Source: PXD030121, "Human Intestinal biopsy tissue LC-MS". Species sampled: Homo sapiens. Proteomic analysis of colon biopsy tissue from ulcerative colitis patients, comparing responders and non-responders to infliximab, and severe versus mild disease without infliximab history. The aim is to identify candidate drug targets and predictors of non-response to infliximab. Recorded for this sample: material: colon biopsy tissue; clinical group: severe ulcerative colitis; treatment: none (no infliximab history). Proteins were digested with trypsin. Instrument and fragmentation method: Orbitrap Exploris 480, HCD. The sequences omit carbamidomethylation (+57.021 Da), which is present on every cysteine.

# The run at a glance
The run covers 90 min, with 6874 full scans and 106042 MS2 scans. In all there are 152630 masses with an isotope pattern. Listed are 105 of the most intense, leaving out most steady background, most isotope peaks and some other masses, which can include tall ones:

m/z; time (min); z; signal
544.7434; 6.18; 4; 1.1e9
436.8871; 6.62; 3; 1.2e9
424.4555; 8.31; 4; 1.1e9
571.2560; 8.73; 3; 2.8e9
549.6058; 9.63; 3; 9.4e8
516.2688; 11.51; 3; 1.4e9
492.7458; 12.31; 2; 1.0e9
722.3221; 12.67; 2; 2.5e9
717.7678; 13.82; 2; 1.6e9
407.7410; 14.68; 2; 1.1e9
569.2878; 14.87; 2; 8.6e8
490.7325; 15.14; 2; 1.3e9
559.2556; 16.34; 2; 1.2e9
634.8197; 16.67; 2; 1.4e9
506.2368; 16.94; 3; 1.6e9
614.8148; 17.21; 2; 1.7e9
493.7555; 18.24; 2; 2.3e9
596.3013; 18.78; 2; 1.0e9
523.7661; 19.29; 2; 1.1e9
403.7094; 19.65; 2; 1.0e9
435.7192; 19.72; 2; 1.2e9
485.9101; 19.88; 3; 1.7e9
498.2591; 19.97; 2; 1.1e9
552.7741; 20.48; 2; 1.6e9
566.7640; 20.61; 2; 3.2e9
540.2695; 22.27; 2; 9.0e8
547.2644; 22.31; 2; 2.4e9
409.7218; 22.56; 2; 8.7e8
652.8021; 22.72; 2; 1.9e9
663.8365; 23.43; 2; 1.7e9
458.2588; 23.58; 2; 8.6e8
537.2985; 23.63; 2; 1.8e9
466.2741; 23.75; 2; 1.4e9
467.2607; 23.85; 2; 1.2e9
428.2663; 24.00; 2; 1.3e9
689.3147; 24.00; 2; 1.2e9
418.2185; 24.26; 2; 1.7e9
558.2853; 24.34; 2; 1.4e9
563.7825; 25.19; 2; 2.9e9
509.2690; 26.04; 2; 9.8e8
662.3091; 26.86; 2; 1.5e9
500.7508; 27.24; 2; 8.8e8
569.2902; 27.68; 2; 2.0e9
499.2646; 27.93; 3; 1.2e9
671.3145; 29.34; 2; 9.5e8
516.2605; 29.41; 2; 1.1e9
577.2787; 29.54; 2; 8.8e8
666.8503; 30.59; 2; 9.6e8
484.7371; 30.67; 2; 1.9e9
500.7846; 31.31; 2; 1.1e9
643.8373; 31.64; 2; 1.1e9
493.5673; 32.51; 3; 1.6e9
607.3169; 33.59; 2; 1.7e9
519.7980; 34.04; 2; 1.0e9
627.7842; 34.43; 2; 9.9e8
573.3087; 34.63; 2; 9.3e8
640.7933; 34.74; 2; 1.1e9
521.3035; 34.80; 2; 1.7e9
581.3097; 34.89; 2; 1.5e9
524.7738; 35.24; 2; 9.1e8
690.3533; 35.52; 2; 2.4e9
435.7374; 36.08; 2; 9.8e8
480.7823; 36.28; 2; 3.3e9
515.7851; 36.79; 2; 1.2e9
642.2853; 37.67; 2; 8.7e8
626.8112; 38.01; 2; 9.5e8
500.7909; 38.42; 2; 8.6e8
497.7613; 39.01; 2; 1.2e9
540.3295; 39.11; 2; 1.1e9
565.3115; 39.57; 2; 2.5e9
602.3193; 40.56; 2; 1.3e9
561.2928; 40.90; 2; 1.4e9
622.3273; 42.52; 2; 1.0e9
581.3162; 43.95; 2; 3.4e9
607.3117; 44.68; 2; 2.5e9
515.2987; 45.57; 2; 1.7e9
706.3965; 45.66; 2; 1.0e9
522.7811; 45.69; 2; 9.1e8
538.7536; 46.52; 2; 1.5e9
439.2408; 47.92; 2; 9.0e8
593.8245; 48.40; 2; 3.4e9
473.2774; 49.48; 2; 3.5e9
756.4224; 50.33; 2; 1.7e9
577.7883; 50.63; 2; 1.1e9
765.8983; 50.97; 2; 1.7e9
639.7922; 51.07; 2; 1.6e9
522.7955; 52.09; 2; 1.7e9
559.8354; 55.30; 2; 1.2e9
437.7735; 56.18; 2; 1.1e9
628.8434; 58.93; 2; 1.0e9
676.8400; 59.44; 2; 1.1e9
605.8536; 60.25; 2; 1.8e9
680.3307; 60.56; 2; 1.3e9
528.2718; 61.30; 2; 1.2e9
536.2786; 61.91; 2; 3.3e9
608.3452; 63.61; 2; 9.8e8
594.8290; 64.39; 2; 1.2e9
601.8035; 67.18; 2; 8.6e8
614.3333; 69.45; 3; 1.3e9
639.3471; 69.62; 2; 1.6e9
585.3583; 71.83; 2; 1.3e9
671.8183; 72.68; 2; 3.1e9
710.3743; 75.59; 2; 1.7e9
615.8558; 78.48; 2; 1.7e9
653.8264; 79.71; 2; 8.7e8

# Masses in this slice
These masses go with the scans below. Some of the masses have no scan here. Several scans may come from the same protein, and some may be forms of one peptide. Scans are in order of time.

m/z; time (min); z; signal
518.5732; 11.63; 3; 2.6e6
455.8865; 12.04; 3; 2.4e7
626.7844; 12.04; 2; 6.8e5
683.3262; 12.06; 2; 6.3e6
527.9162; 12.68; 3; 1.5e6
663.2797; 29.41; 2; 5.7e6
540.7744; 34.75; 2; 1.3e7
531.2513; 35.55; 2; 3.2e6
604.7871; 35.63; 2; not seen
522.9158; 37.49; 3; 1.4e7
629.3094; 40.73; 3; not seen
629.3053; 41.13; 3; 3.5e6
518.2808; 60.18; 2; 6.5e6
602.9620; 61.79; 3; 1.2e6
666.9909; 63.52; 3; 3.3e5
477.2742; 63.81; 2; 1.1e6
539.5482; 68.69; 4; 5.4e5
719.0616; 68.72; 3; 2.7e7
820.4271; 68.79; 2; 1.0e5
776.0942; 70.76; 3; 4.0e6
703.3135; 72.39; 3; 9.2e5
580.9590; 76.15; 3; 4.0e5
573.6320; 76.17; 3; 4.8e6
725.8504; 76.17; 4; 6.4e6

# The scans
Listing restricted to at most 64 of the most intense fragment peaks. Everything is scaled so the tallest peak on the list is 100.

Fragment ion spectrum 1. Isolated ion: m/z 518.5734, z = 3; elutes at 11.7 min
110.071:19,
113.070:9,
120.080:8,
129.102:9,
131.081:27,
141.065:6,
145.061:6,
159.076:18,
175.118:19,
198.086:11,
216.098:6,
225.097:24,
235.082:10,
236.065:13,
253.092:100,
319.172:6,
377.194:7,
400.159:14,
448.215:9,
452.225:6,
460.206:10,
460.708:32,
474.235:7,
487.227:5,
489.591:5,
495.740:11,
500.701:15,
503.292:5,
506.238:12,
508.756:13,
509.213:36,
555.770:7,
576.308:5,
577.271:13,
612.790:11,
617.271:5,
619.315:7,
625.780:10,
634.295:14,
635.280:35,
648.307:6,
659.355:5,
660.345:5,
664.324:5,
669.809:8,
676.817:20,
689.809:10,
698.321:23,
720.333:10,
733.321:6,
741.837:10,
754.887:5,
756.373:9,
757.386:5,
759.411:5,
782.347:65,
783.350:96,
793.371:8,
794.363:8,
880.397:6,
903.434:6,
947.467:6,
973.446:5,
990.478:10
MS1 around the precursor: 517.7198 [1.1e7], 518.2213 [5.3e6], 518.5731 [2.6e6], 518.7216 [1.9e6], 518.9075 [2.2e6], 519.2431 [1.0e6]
Fragment ions: 110.071 immonium H, 120.080 immonium F, 131.081 a2, 141.065 b2-H2O, 159.076 b2, 175.118 y1, 198.086 b3-H2O, 216.098 b3, 319.172 y3, 448.215 y4, 452.225 y7²⁺, 487.227 y8-NH3²⁺, 495.740 y8²⁺, 577.271 y9²⁺, 619.315 y5, 625.780 y10-NH3²⁺, 634.295 y10²⁺, 669.809 y11²⁺, 689.809 y12-NH3²⁺, 698.321 y12²⁺, 733.321 y13-NH3²⁺, 741.837 y13²⁺, 756.373 y6, 903.434 y7, 973.446 y8-NH3, 990.478 y8
Putative peptide: ASGANYSFHK[Carbamyl]ESGR (85%)

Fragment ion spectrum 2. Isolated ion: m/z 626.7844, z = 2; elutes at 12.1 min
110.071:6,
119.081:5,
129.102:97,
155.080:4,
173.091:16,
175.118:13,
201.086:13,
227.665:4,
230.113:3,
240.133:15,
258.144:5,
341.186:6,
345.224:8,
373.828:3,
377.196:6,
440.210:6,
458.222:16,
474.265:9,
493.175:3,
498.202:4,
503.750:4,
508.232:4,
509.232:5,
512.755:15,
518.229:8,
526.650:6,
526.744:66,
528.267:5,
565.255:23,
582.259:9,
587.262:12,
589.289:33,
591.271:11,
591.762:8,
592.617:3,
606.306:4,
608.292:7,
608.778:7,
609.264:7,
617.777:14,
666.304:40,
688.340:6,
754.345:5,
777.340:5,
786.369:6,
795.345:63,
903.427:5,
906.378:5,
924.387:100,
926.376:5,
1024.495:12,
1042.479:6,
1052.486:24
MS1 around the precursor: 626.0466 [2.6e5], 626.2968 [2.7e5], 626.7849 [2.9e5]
Fragment ions: 173.091 a2, 175.118 y1, 201.086 b2, 240.133 EK-H2O internal, 258.144 EK internal, 377.196 y3, 440.210 b4-H2O, 458.222 b4, 508.232 y4, 518.229 y9-NH3²⁺, 526.744 y9²⁺, 565.255 y5, 582.259 y10-H2O²⁺, 587.262 b5, 591.271 y10²⁺, 617.777 parent-H2O²⁺, 666.304 y6, 777.340 y7-H2O, 795.345 y7, 906.378 y8-H2O, 924.387 y8, 1052.486 y9
Putative peptide: AEKEETGMAMR (99%)

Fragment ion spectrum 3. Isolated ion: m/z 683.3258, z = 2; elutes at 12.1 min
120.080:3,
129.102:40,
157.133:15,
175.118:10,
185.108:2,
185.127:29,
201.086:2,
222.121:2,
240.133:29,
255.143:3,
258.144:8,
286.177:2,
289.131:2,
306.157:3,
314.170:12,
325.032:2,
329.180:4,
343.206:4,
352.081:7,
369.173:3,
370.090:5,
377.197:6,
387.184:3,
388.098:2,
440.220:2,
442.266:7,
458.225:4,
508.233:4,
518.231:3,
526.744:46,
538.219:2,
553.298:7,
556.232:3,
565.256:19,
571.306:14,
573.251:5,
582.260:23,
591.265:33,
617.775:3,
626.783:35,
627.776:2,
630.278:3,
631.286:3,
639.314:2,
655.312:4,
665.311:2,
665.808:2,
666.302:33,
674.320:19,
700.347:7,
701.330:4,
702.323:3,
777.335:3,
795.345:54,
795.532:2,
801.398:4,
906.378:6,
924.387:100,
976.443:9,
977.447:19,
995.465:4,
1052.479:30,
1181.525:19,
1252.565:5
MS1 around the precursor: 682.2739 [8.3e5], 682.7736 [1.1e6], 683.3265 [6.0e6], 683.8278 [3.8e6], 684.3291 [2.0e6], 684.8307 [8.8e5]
Relative to scan 2, this peptide measures about 113.08 Da heavier. The two peak together, so the shorter may have broken off the longer in the ion source. Shared peaks include that scan's y4, y5, y6, y7, y8, y9, y9²⁺ and y10²⁺. Shifted by that mass: that scan's b2 to 314.170 (b3 here), b4 to 571.306 (b5 here), b5 to 700.347 (b6 here).
Fragment ions: 157.133 a2, 175.118 y1, 185.127 b2, 201.086 AE internal, 240.133 EK-H2O internal, 258.144 EK internal, 286.177 a3, 289.131 y2-NH3, 306.157 y2, 314.170 b3, 329.180 AEK internal, 369.173 EKE-H2O internal, 377.197 y3, 387.184 EKE internal, 442.266 b4, 458.225 AEKE internal, 508.233 y4, 518.231 y9-NH3²⁺, 526.744 y9²⁺, 553.298 b5-H2O, 565.256 y5, 571.306 b5, 582.260 y10-H2O²⁺, 591.265 y10²⁺, 617.775 y11-H2O²⁺, 626.783 y11²⁺, 666.302 y6, 674.320 parent-H2O²⁺, 700.347 b6, 777.335 y7-H2O, 795.345 y7, 801.398 b7, 906.378 y8-H2O, 924.387 y8, 1052.479 y9, 1181.525 y10, 1252.565 y11
Putative peptide: LAEKEETGMAMR (99%)

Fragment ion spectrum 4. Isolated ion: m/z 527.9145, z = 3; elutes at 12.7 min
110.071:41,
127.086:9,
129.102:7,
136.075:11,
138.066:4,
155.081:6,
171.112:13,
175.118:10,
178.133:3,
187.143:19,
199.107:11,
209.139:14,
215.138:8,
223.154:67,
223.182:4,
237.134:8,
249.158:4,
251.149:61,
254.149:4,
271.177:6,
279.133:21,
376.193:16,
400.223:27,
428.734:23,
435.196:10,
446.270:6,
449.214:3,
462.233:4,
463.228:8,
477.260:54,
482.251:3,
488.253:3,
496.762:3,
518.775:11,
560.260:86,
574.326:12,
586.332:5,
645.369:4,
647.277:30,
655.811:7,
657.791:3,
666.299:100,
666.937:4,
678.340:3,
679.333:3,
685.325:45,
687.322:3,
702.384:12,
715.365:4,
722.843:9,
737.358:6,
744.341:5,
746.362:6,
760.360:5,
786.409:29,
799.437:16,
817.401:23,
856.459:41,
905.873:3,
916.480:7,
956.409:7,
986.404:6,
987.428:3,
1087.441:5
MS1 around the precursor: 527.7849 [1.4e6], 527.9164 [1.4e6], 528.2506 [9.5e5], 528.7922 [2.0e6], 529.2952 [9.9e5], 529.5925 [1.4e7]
Fragment ions: 110.071 immonium H, 136.075 immonium Y, 175.118 y1, 223.154 a2, 251.149 b2, 376.193 y4, 435.196 DYR internal, 449.214 b7²⁺, 463.228 b4, 560.260 y10²⁺, 647.277 PDYRD internal, 657.791 y12-NH3²⁺, 666.299 y12²⁺, 685.325 y7, 722.843 y13²⁺
Putative peptide: HLPDYRDPPDGSGR (90%)
Probably co-isolated: TPGPGAQSALR [z=2] - 199.107 b2, 446.270 y4, 574.326 y5, 645.369 y6, 702.384 y7, 799.437 y8, 856.459 y9

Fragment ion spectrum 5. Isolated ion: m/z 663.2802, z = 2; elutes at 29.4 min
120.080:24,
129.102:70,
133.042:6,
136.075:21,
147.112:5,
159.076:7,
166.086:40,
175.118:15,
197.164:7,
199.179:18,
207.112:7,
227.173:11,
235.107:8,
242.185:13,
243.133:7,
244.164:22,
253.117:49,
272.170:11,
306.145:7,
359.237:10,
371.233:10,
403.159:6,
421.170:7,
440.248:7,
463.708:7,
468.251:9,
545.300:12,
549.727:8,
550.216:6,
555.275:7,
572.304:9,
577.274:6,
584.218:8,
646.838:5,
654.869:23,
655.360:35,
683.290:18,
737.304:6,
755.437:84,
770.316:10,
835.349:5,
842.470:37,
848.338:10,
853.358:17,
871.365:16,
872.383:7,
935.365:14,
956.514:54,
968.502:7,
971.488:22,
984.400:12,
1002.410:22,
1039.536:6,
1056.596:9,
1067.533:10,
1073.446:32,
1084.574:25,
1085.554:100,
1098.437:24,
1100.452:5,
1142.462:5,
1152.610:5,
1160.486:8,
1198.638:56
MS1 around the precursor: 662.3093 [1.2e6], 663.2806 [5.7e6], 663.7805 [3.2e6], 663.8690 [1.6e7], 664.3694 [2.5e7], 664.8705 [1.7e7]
Fragment ions: 120.080 immonium F, 133.042 immonium C(cam), 166.086 y1, 235.107 y2-H2O, 253.117 y2, 306.145 y3-H2O, 584.218 b6, 683.290 b7, 770.316 b8, 853.358 b9-H2O, 871.365 b9, 984.400 b10-H2O, 1002.410 b10, 1073.446 b11, 1142.462 b12-H2O, 1160.486 b12
Putative peptide: GACASHVSTMASF (99%)

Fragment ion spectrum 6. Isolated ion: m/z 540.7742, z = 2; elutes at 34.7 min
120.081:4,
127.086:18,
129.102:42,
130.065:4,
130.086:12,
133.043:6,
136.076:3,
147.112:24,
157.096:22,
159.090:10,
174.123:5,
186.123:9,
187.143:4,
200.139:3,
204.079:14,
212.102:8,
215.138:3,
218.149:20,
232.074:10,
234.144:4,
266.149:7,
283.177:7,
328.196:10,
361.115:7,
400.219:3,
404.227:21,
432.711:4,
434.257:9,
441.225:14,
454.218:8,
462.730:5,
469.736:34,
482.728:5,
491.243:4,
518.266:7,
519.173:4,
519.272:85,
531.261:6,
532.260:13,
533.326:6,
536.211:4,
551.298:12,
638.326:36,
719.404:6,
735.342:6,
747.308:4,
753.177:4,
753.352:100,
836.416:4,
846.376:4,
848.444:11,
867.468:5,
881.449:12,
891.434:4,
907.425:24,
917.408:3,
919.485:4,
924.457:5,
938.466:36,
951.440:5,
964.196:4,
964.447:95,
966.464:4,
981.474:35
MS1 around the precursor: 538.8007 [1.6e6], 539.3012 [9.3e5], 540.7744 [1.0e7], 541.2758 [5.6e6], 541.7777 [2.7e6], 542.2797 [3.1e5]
Fragment ions: 120.081 immonium F, 129.102 a2, 130.086 y1-NH3, 147.112 y1, 157.096 b2, 159.090 immonium W, 200.139 y2-H2O, 218.149 y2, 328.196 b3, 404.227 y3, 454.218 y7-NH3²⁺, 462.730 y7²⁺, 482.728 y8-NH3²⁺, 491.243 y8²⁺, 532.260 parent-NH3²⁺, 536.211 DSFW internal, 551.298 y4, 638.326 y5, 735.342 y6-H2O, 753.352 y6, 846.376 b7-NH3, 907.425 y7-NH3, 917.408 b8-NH3, 924.457 y7, 964.447 y8-NH3, 981.474 y8
Putative peptide: VGK[Carbamyl]DSFWAK (90%)

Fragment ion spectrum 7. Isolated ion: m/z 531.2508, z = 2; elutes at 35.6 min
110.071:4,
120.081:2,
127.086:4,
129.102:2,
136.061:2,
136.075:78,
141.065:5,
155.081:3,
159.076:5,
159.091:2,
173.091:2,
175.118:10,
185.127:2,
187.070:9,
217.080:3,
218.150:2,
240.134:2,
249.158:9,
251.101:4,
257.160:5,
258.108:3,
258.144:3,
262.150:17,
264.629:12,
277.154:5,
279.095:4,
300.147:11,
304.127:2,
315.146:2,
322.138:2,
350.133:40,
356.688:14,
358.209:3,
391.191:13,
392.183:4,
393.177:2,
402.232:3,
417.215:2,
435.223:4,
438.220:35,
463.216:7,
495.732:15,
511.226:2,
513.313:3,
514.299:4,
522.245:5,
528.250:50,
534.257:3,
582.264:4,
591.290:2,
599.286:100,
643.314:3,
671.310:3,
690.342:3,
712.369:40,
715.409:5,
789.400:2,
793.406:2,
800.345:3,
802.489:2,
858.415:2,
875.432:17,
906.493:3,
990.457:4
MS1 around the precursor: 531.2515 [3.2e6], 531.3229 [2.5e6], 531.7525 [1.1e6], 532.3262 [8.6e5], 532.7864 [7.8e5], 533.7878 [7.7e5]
Fragment ions: 110.071 immonium H, 136.075 immonium Y, 159.076 a2, 175.118 y1, 185.127 LA internal, 187.070 b2, 217.080 ES internal, 249.158 YL-CO internal, 251.101 DY-CO internal, 262.150 y2, 264.629 y4²⁺, 277.154 YL internal, 279.095 DY internal, 300.147 y5²⁺, 322.138 a3, 350.133 b3, 356.688 y6²⁺, 391.191 y3, 435.223 a4, 438.220 y7²⁺, 463.216 b4, 495.732 y8²⁺, 511.226 y4-NH3, 522.245 parent-H2O²⁺, 528.250 y4, 534.257 b5, 582.264 y5-NH3, 599.286 y5, 643.314 a6, 671.310 b6, 712.369 y6, 800.345 b7, 875.432 y7, 990.457 y8
Putative peptide: ADYLAHESR (99%)

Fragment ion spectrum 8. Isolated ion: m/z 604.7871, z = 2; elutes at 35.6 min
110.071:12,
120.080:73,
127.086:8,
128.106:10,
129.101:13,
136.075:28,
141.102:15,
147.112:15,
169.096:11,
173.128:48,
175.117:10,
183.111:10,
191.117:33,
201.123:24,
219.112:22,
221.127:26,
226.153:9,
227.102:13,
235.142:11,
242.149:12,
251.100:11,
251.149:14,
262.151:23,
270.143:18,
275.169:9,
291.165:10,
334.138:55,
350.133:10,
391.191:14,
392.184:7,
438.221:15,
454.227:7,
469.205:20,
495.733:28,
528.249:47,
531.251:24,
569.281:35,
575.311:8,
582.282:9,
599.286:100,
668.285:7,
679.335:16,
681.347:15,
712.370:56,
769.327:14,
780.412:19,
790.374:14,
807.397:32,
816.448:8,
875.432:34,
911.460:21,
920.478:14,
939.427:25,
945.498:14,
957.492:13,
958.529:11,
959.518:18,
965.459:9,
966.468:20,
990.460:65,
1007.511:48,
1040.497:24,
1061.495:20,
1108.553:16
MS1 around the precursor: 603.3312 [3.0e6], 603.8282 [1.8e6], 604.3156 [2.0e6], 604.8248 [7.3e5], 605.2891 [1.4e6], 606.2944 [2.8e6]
Compared with scan 7, this peptide measures about 147.07 Da heavier. Recurring here: scan 7's y3, y4, y5, y6, y7, y7²⁺, y8 and y8²⁺. Shifted by that mass: scan 7's b2 to 334.138 (b3 here).
Fragment ions: 110.071 immonium H, 120.080 immonium F, 136.075 immonium Y, 175.117 y1, 191.117 a2, 219.112 b2, 262.151 y2, 334.138 b3, 350.133 ADY internal, 391.191 y3, 438.221 y7²⁺, 495.733 y8²⁺, 528.249 y4, 531.251 y9²⁺, 599.286 y5, 712.370 y6, 875.432 y7, 990.460 y8, 1061.495 y9
Putative peptide: FADYLAHESR (99%)

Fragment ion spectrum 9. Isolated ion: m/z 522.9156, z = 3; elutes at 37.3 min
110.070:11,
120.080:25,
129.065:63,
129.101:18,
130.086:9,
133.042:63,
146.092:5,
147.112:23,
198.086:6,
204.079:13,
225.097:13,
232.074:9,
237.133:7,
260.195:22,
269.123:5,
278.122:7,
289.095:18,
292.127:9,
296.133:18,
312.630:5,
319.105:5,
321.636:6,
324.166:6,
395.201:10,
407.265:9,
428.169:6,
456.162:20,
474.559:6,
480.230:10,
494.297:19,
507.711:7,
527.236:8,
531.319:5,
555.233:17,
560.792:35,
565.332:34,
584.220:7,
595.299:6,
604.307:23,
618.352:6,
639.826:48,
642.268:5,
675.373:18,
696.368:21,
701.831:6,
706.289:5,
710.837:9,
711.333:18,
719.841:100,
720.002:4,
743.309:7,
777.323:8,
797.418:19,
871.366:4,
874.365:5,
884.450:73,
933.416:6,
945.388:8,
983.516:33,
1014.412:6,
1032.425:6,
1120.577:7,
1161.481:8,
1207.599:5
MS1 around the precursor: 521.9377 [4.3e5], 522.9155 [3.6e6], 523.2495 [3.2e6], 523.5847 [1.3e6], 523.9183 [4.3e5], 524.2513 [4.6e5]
Compared with scan 5, the neutral mass is about 241.18 Da heavier. Recurring here: scan 5's b6 and b9. Shifted by that mass: scan 5's y1 to 407.265 (y3 here), y2 to 494.297 (y4 here).
Fragment ions: 110.070 immonium H, 120.080 immonium F, 129.065 b2, 129.101 y1-H2O, 130.086 y1-NH3, 133.042 immonium C(cam), 147.112 y1, 204.079 AC-CO internal, 225.097 SH internal, 232.074 AC internal, 237.133 HV internal, 260.195 y2, 278.122 ASH-H2O internal, 289.095 b3, 296.133 ASH internal, 319.105 CAS internal, 324.166 SHV internal, 395.201 ASHV internal, 407.265 y3, 456.162 CASH internal, 480.230 y13³⁺, 494.297 y4, 560.792 y10²⁺, 565.332 y5, 584.220 b6, 595.299 y11-H2O²⁺, 604.307 y11²⁺, 639.826 y12²⁺, 696.368 y6, 710.837 y13-H2O²⁺, 711.333 y13-NH3²⁺, 719.841 y13²⁺, 797.418 y7, 871.366 b9, 884.450 y8, 983.516 y9, 1120.577 y10, 1207.599 y11
Putative peptide: GACASHVSTMASFLK (99%)

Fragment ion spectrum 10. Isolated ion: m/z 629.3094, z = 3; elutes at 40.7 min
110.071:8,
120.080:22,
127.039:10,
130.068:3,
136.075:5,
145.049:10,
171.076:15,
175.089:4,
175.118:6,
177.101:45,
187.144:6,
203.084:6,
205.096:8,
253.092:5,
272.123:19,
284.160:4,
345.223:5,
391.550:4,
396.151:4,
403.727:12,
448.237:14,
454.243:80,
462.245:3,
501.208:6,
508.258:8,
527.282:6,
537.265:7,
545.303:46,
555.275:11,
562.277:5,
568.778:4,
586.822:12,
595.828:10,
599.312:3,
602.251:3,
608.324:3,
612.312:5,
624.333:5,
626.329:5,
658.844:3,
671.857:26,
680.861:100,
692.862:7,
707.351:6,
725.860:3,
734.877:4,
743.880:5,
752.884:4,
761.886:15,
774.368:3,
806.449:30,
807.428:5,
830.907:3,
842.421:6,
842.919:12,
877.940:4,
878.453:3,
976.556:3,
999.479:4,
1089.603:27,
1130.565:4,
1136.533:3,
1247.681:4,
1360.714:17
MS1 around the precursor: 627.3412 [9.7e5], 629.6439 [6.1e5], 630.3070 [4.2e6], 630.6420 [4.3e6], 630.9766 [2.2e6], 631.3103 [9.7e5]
Fragment ions: 110.071 immonium H, 136.075 immonium Y, 175.089 a2, 175.118 y1, 203.084 b2, 545.303 y5, 568.778 y10²⁺, 842.421 y15²⁺, 842.919 y15²⁺ isotope, 877.940 y16²⁺, 999.479 y9, 1136.533 y10
Putative peptide: MAASIYLHDQNPDAALR (45%)

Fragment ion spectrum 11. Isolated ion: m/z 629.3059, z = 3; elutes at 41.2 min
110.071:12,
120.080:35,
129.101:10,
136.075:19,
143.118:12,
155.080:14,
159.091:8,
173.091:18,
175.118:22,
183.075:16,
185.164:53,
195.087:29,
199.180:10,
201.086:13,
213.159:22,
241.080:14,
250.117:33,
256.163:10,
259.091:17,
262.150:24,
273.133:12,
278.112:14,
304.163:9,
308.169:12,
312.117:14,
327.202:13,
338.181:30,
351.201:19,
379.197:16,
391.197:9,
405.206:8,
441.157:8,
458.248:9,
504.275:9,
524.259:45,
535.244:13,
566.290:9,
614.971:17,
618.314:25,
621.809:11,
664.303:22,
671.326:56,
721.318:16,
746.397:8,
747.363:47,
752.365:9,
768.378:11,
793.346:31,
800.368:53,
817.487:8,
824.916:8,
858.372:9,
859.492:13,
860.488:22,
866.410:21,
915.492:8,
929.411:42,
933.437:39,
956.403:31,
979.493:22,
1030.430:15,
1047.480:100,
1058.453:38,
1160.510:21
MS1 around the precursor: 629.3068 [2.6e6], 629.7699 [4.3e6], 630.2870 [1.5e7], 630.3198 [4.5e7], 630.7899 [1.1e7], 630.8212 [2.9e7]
Fragment ions: none made
Putative peptide: not identified

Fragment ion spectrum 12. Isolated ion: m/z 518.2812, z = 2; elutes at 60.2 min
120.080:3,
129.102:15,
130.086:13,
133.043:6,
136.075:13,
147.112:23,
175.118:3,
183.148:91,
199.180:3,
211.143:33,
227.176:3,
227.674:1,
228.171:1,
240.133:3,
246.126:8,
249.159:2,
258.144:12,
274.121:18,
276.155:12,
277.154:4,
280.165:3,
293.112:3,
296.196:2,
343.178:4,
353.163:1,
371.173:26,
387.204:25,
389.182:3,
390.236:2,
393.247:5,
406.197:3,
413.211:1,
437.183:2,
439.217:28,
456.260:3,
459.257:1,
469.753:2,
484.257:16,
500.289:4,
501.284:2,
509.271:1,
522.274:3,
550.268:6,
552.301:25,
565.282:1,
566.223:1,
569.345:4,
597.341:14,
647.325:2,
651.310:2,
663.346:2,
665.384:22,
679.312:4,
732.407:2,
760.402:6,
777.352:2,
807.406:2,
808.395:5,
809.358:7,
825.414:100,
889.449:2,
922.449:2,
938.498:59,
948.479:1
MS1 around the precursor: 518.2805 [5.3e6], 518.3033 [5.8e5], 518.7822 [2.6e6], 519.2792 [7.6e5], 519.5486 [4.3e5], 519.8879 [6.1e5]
Fragment ions: 129.102 y1-H2O, 130.086 y1-NH3, 133.043 immonium C(cam), 136.075 immonium Y, 147.112 y1, 183.148 a2, 199.180 IL-CO internal, 211.143 b2, 227.176 IL internal, 246.126 LC-CO internal, 249.159 LY-CO internal, 258.144 y2-H2O, 274.121 LC internal, 276.155 y2, 277.154 LY internal, 293.112 YE internal, 343.178 a3, 353.163 b3-H2O, 371.173 b3, 387.204 LCI internal, 390.236 ILY internal, 406.197 LYE internal, 413.211 y6²⁺, 439.217 y3, 456.260 a4, 469.753 y7²⁺, 484.257 b4, 500.289 LCIL internal, 509.271 parent-H2O²⁺, 550.268 CILY internal, 552.301 y4, 569.345 a5, 597.341 b5, 665.384 y5, 732.407 a6, 760.402 b6, 807.406 y6-H2O, 808.395 y6-NH3, 825.414 y6, 889.449 b7, 938.498 y7
Putative peptide: PLCILYEK (99%)

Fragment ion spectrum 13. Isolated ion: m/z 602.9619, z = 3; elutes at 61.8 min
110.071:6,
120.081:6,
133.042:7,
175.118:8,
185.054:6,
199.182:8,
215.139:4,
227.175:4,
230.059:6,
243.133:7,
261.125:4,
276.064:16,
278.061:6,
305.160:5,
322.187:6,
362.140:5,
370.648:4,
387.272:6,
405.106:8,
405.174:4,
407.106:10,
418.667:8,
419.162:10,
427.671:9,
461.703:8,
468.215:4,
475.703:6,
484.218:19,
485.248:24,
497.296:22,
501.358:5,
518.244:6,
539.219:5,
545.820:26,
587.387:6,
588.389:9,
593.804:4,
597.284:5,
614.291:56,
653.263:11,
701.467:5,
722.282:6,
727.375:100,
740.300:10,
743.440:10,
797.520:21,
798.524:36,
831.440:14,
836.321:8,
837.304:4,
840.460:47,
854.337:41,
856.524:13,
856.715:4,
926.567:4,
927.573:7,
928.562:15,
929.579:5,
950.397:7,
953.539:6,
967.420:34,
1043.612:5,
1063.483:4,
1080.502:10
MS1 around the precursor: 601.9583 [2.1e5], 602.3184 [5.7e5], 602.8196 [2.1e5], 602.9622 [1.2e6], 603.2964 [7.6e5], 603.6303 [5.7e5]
Fragment ions: 110.071 immonium H, 120.081 immonium F, 175.118 y1, 199.182 LL-CO internal, 215.139 IE-CO internal, 227.175 LL internal, 243.133 IE internal, 305.160 y2-NH3, 322.187 y2, 362.140 b7-NH3²⁺, 370.648 b7²⁺, 418.667 b8-H2O²⁺, 419.162 b8-NH3²⁺, 427.671 b8²⁺, 475.703 b9-NH3²⁺, 484.218 b9²⁺, 485.248 y3, 539.219 b5, 597.284 parent-NH3³⁺, 614.291 y4, 653.263 b6, 722.282 b7-H2O, 727.375 y5, 740.300 b7, 836.321 b8-H2O, 837.304 b8-NH3, 840.460 y6, 854.337 b8, 950.397 b9-NH3, 953.539 y7, 967.420 b9, 1063.483 b10-NH3, 1080.502 b10
Putative peptide: SAHDQNSNLLIEYFR (99%)

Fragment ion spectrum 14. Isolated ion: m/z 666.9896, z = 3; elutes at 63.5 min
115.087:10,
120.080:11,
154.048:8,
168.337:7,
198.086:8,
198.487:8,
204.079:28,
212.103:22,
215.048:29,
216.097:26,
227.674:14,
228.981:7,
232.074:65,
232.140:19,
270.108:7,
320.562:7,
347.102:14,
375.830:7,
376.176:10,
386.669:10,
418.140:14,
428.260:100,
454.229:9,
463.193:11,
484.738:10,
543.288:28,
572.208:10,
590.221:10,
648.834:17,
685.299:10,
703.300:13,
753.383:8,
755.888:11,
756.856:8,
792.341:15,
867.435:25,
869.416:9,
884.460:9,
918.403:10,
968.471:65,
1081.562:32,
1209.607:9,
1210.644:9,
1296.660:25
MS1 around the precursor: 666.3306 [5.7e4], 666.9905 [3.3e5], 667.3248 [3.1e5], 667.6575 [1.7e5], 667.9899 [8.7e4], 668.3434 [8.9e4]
Fragment ions: 198.086 SQ-H2O internal, 204.079 a2, 216.097 SQ internal, 232.074 b2, 232.140 y2, 347.102 CAD internal, 418.140 b4, 428.260 y4, 484.738 y9²⁺, 543.288 y5, 572.208 b6-H2O, 590.221 b6, 648.834 y12²⁺, 685.299 b7-H2O, 703.300 b7, 753.383 y7, 755.888 y14²⁺, 867.435 y8, 884.460 y17²⁺, 918.403 b9, 968.471 y9, 1081.562 y10, 1209.607 y11, 1296.660 y12
Putative peptide: ACADATLSQITNN[Ammonia-loss]IDPVGR (60%); ACADATLSQITN[Ammonia-loss]NIDPVGR (15%)
Same sequence; the site is what is uncertain.

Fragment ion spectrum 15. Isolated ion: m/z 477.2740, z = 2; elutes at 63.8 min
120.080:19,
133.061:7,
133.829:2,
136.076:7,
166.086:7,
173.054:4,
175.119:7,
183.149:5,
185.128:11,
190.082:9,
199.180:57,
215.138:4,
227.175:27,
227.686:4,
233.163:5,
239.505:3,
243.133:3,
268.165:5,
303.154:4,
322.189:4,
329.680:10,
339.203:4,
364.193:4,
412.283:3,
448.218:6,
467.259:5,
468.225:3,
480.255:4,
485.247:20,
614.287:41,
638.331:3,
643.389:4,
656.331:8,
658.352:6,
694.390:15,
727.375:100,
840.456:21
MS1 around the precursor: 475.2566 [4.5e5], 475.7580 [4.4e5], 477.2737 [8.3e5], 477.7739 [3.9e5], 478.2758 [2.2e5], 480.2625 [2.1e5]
Compared with scan 13, this peptide measures about 853.33 Da lighter. Shared peaks include scan 13's y1, y2, y3, y4, y5 and y6. Moved by the same mass: that scan's b10 to 227.175 (b2 here).
Fragment ions: 120.080 immonium F, 136.076 immonium Y, 175.119 y1, 199.180 a2, 215.138 IE-CO internal, 227.175 b2, 243.133 IE internal, 322.189 y2, 364.193 y5²⁺, 468.225 y3-NH3, 485.247 y3, 614.287 y4, 727.375 y5, 840.456 y6
Putative peptide: LLIEYFR (99%)

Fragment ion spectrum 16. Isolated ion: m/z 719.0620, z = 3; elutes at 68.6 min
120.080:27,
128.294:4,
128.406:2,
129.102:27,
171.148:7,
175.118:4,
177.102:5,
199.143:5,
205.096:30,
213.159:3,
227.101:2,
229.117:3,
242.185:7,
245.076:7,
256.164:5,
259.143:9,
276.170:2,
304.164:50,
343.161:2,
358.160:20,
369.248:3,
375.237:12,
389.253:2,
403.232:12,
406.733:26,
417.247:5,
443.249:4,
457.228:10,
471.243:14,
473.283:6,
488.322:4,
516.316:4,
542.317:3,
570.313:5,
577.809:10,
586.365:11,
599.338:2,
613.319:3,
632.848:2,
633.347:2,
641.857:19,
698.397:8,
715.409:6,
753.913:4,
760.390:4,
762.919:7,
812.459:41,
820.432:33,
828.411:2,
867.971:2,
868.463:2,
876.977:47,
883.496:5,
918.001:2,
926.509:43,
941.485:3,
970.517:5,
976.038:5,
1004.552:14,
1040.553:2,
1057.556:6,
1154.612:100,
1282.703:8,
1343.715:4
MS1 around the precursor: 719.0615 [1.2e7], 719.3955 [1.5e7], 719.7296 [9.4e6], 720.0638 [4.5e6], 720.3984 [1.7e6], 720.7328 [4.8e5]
Fragment ions: 120.080 immonium F, 171.148 VV-CO internal, 175.118 y1, 177.102 a2, 199.143 VV internal, 205.096 b2, 213.159 VL internal, 227.101 PE internal, 229.117 LD internal, 242.185 IK internal, 245.076 DE internal, 256.164 GVV internal, 276.170 a3, 304.164 b3, 343.161 PSSA internal, 358.160 LDE internal, 369.248 GVVL internal, 375.237 a4, 403.232 b4, 406.733 y7²⁺, 457.228 VLDE internal, 471.243 LDEI internal, 473.283 y4, 488.322 a5, 516.316 b5, 577.809 y11²⁺, 586.365 y5, 632.848 y12-H2O²⁺, 633.347 y12-NH3²⁺, 641.857 y12²⁺, 698.397 y13²⁺, 715.409 y6, 753.913 y14-H2O²⁺, 760.390 b7, 762.919 y14²⁺, 812.459 y7, 820.432 y15²⁺, 867.971 y16-H2O²⁺, 868.463 y16-NH3²⁺, 876.977 y16²⁺, 883.496 y8, 918.001 y17-NH3²⁺, 926.509 y17²⁺, 976.038 y18²⁺, 1004.552 y19²⁺, 1057.556 y10, 1154.612 y11, 1282.703 y12, 1343.715 b13
Putative peptide: FGVVLDEIKPSSAPELQAVR (99%)

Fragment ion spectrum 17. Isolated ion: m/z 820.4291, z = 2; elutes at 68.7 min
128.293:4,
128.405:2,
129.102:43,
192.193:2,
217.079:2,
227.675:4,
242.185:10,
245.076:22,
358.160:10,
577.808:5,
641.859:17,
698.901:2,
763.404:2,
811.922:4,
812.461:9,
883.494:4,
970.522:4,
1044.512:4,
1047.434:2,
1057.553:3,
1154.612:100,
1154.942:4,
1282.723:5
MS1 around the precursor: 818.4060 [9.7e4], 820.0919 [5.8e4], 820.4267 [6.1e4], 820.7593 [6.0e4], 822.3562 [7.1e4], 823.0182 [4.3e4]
Against scan 16, the neutral mass is about 515.32 Da lighter. Recurring here: scan 16's y7, y8, y10, y11, y11²⁺, y12 and y12²⁺. Shifted by that mass: that scan's b7 to 245.076 (b2 here).
Fragment ions: 217.079 a2, 242.185 IK internal, 245.076 b2, 358.160 b3, 577.808 y11²⁺, 641.859 y12²⁺, 811.922 parent-NH3²⁺, 812.461 y7, 883.494 y8, 970.522 y9, 1057.553 y10, 1154.612 y11, 1282.723 y12
Putative peptide: DEIKPSSAPELQAVR (99%)

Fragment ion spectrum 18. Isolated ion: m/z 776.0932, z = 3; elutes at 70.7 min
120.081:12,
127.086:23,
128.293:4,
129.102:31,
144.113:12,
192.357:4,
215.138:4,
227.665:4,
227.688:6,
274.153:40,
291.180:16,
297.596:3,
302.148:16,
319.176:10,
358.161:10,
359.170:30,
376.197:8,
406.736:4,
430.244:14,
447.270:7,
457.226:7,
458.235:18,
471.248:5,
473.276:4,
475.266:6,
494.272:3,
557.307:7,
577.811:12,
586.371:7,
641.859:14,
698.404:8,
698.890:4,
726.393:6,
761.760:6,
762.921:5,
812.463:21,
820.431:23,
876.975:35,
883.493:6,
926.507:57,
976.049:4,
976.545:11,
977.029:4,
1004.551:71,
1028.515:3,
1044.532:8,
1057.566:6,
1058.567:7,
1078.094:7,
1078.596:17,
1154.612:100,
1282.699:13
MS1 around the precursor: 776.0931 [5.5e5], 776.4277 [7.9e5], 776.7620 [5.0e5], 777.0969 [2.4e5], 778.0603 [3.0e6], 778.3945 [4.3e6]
Against scan 16, the neutral mass is about 171.09 Da heavier. Shared peaks include that scan's y12²⁺, y13²⁺, y14²⁺, y15²⁺, y16²⁺, y17²⁺, y18²⁺ and y19²⁺. Moved by the same mass: scan 16's b2 to 376.197 (b3 here), b3 to 475.266 (b4 here).
Fragment ions: 120.081 immonium F, 144.113 a1, 291.180 a2, 302.148 b2-NH3, 319.176 b2, 358.161 LDE internal, 359.170 b3-NH3, 376.197 b3, 406.736 y7²⁺, 447.270 a4, 457.226 VLDE internal, 458.235 b4-NH3, 471.248 LDEI internal, 473.276 y4, 475.266 b4, 557.307 b5-NH3, 577.811 y11²⁺, 586.371 y5, 641.859 y12²⁺, 698.404 y13²⁺, 762.921 y14²⁺, 812.463 y7, 820.431 y15²⁺, 876.975 y16²⁺, 883.493 y8, 926.507 y17²⁺, 976.049 y18²⁺, 1004.551 y19²⁺, 1057.566 y10, 1058.567 y10 isotope, 1078.094 y20²⁺, 1078.596 y20²⁺ isotope, 1154.612 y11, 1282.699 y12
Putative peptide: K[Carbamyl]FGVVLDEIKPSSAPELQAVR (90%)

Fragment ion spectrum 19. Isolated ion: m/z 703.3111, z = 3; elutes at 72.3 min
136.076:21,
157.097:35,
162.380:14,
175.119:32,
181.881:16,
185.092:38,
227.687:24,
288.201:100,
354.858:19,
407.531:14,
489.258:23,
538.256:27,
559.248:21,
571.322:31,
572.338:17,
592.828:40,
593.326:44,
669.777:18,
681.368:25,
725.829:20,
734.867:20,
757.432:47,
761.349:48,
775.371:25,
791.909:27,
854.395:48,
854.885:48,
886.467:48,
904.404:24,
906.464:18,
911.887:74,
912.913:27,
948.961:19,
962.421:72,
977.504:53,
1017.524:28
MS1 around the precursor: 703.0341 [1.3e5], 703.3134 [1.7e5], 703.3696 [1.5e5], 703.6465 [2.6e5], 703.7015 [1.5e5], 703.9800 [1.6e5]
Fragment ions: 136.076 immonium Y, 157.097 a2, 175.119 y1, 185.092 b2, 288.201 y2, 725.829 y12²⁺, 761.349 y13²⁺, 775.371 y7, 854.395 y14²⁺, 911.887 y15²⁺, 962.421 y16²⁺
Putative peptide: SPTDWALFTYEGNSNDIR + a sodium ion in place of a proton (+21.982 Da) (site open) (40%)

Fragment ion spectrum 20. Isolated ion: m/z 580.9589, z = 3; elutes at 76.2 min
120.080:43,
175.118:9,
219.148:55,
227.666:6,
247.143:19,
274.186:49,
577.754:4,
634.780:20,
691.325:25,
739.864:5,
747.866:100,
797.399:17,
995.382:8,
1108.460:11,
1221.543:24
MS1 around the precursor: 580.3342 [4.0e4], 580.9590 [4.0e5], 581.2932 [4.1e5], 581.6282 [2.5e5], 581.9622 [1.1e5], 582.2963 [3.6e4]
Fragment ions: 120.080 immonium F, 175.118 y1, 219.148 a2, 247.143 b2, 274.186 y2, 634.780 y11²⁺, 691.325 y12²⁺, 747.866 y13²⁺, 797.399 y14²⁺
Putative peptide: FVLINWTGEGVNDVR plus a sodium ion in place of a proton (+21.982 Da), site not determined (90%)

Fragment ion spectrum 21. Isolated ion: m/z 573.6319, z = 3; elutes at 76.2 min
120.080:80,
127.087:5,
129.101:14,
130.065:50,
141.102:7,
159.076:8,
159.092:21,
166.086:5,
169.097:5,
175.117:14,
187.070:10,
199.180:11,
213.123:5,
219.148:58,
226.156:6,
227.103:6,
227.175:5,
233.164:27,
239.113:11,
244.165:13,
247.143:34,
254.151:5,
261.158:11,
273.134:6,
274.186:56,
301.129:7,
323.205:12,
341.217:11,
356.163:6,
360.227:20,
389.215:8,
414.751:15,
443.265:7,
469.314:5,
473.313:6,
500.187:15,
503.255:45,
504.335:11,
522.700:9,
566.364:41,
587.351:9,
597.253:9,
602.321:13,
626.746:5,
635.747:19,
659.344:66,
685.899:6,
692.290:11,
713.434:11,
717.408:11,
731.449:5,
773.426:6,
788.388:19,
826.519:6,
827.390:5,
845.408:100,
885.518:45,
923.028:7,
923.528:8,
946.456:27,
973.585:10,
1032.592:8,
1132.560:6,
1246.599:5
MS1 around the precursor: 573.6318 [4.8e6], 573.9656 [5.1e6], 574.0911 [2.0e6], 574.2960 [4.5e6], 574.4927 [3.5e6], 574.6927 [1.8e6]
Against scan 20, this peptide measures about 21.98 Da lighter. The peaks in common include that scan's b2, y1 and y2.
Fragment ions: 120.080 immonium F, 159.076 TG internal, 159.092 immonium W, 175.117 y1, 187.070 GE internal, 199.180 LI-CO internal, 219.148 a2, 227.175 LI internal, 247.143 b2, 273.134 NW-CO internal, 274.186 y2, 301.129 NW internal, 341.217 LIN internal, 360.227 b3, 389.215 y3, 473.313 b4, 503.255 y4, 587.351 b5, 602.321 y5, 659.344 y6, 773.426 b6, 788.388 y7, 827.390 y8-H2O, 845.408 y8, 946.456 y9
Putative peptide: FVLINWTGEGVNDVR (99%)

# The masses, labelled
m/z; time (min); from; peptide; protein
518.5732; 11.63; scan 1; ASGANYSFHK[Carbamyl]ESGR; DBNL
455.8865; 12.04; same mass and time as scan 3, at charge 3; LAEKEETGMAMR; TGM2
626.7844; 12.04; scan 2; AEKEETGMAMR; TGM2
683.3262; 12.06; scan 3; LAEKEETGMAMR; TGM2
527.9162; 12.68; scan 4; HLPDYRDPPDGSGR; CDKN2AIPNL
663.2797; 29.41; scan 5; GACASHVSTMASF; DBNL
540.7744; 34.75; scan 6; VGK[Carbamyl]DSFWAK; DBNL
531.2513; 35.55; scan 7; ADYLAHESR; COPE
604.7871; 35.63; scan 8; FADYLAHESR; COPE
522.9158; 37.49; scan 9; GACASHVSTMASFLK; DBNL
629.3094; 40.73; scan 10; MAASIYLHDQNPDAALR (only a guess); COPE, if the peptide is right
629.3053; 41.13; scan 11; unknown; -
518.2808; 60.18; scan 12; PLCILYEK; TGM2
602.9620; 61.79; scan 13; SAHDQNSNLLIEYFR; TGM2
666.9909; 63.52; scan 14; ACADATLSQITNN[Ammonia-loss]IDPVGR (uncertain); GNB1, if the peptide is right
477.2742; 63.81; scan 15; LLIEYFR; TGM2
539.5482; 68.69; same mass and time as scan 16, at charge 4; FGVVLDEIKPSSAPELQAVR; COPE
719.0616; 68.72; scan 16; FGVVLDEIKPSSAPELQAVR; COPE
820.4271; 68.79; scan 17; DEIKPSSAPELQAVR; COPE
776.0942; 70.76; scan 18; K[Carbamyl]FGVVLDEIKPSSAPELQAVR; COPE
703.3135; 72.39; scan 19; SPTDWALFTYEGNSNDIR with a sodium ion in place of a proton (+21.982 Da); the site is not settled (only a guess); DBNL, if the peptide is right
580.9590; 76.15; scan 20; FVLINWTGEGVNDVR, carrying a sodium ion in place of a proton (+21.982 Da) at an undetermined site; DBNL
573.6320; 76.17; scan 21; FVLINWTGEGVNDVR; DBNL
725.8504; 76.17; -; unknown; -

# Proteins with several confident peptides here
- Scans 1, 5, 6, 9, 20 and 21: 5 peptides of Drebrin-like protein (DBNL, Q9UJU6). These scans cover residues 79-93, 95-109, 135-148 and 174-182 of its 430 residues. Scan 19 may belong here too.
- Scans 2, 3, 12, 13 and 15: 5 peptides of Protein-glutamine gamma-glutamyltransferase 2 (TGM2, P21980). These scans cover residues 303-317, 465-476 and 543-550 of its 687 residues.
- Scans 7, 8, 16, 17 and 18: 5 peptides of Coatomer subunit epsilon (COPE, O14579). These scans cover residues 65-85 and 87-96 of its 308 residues. Scan 10 may belong here too.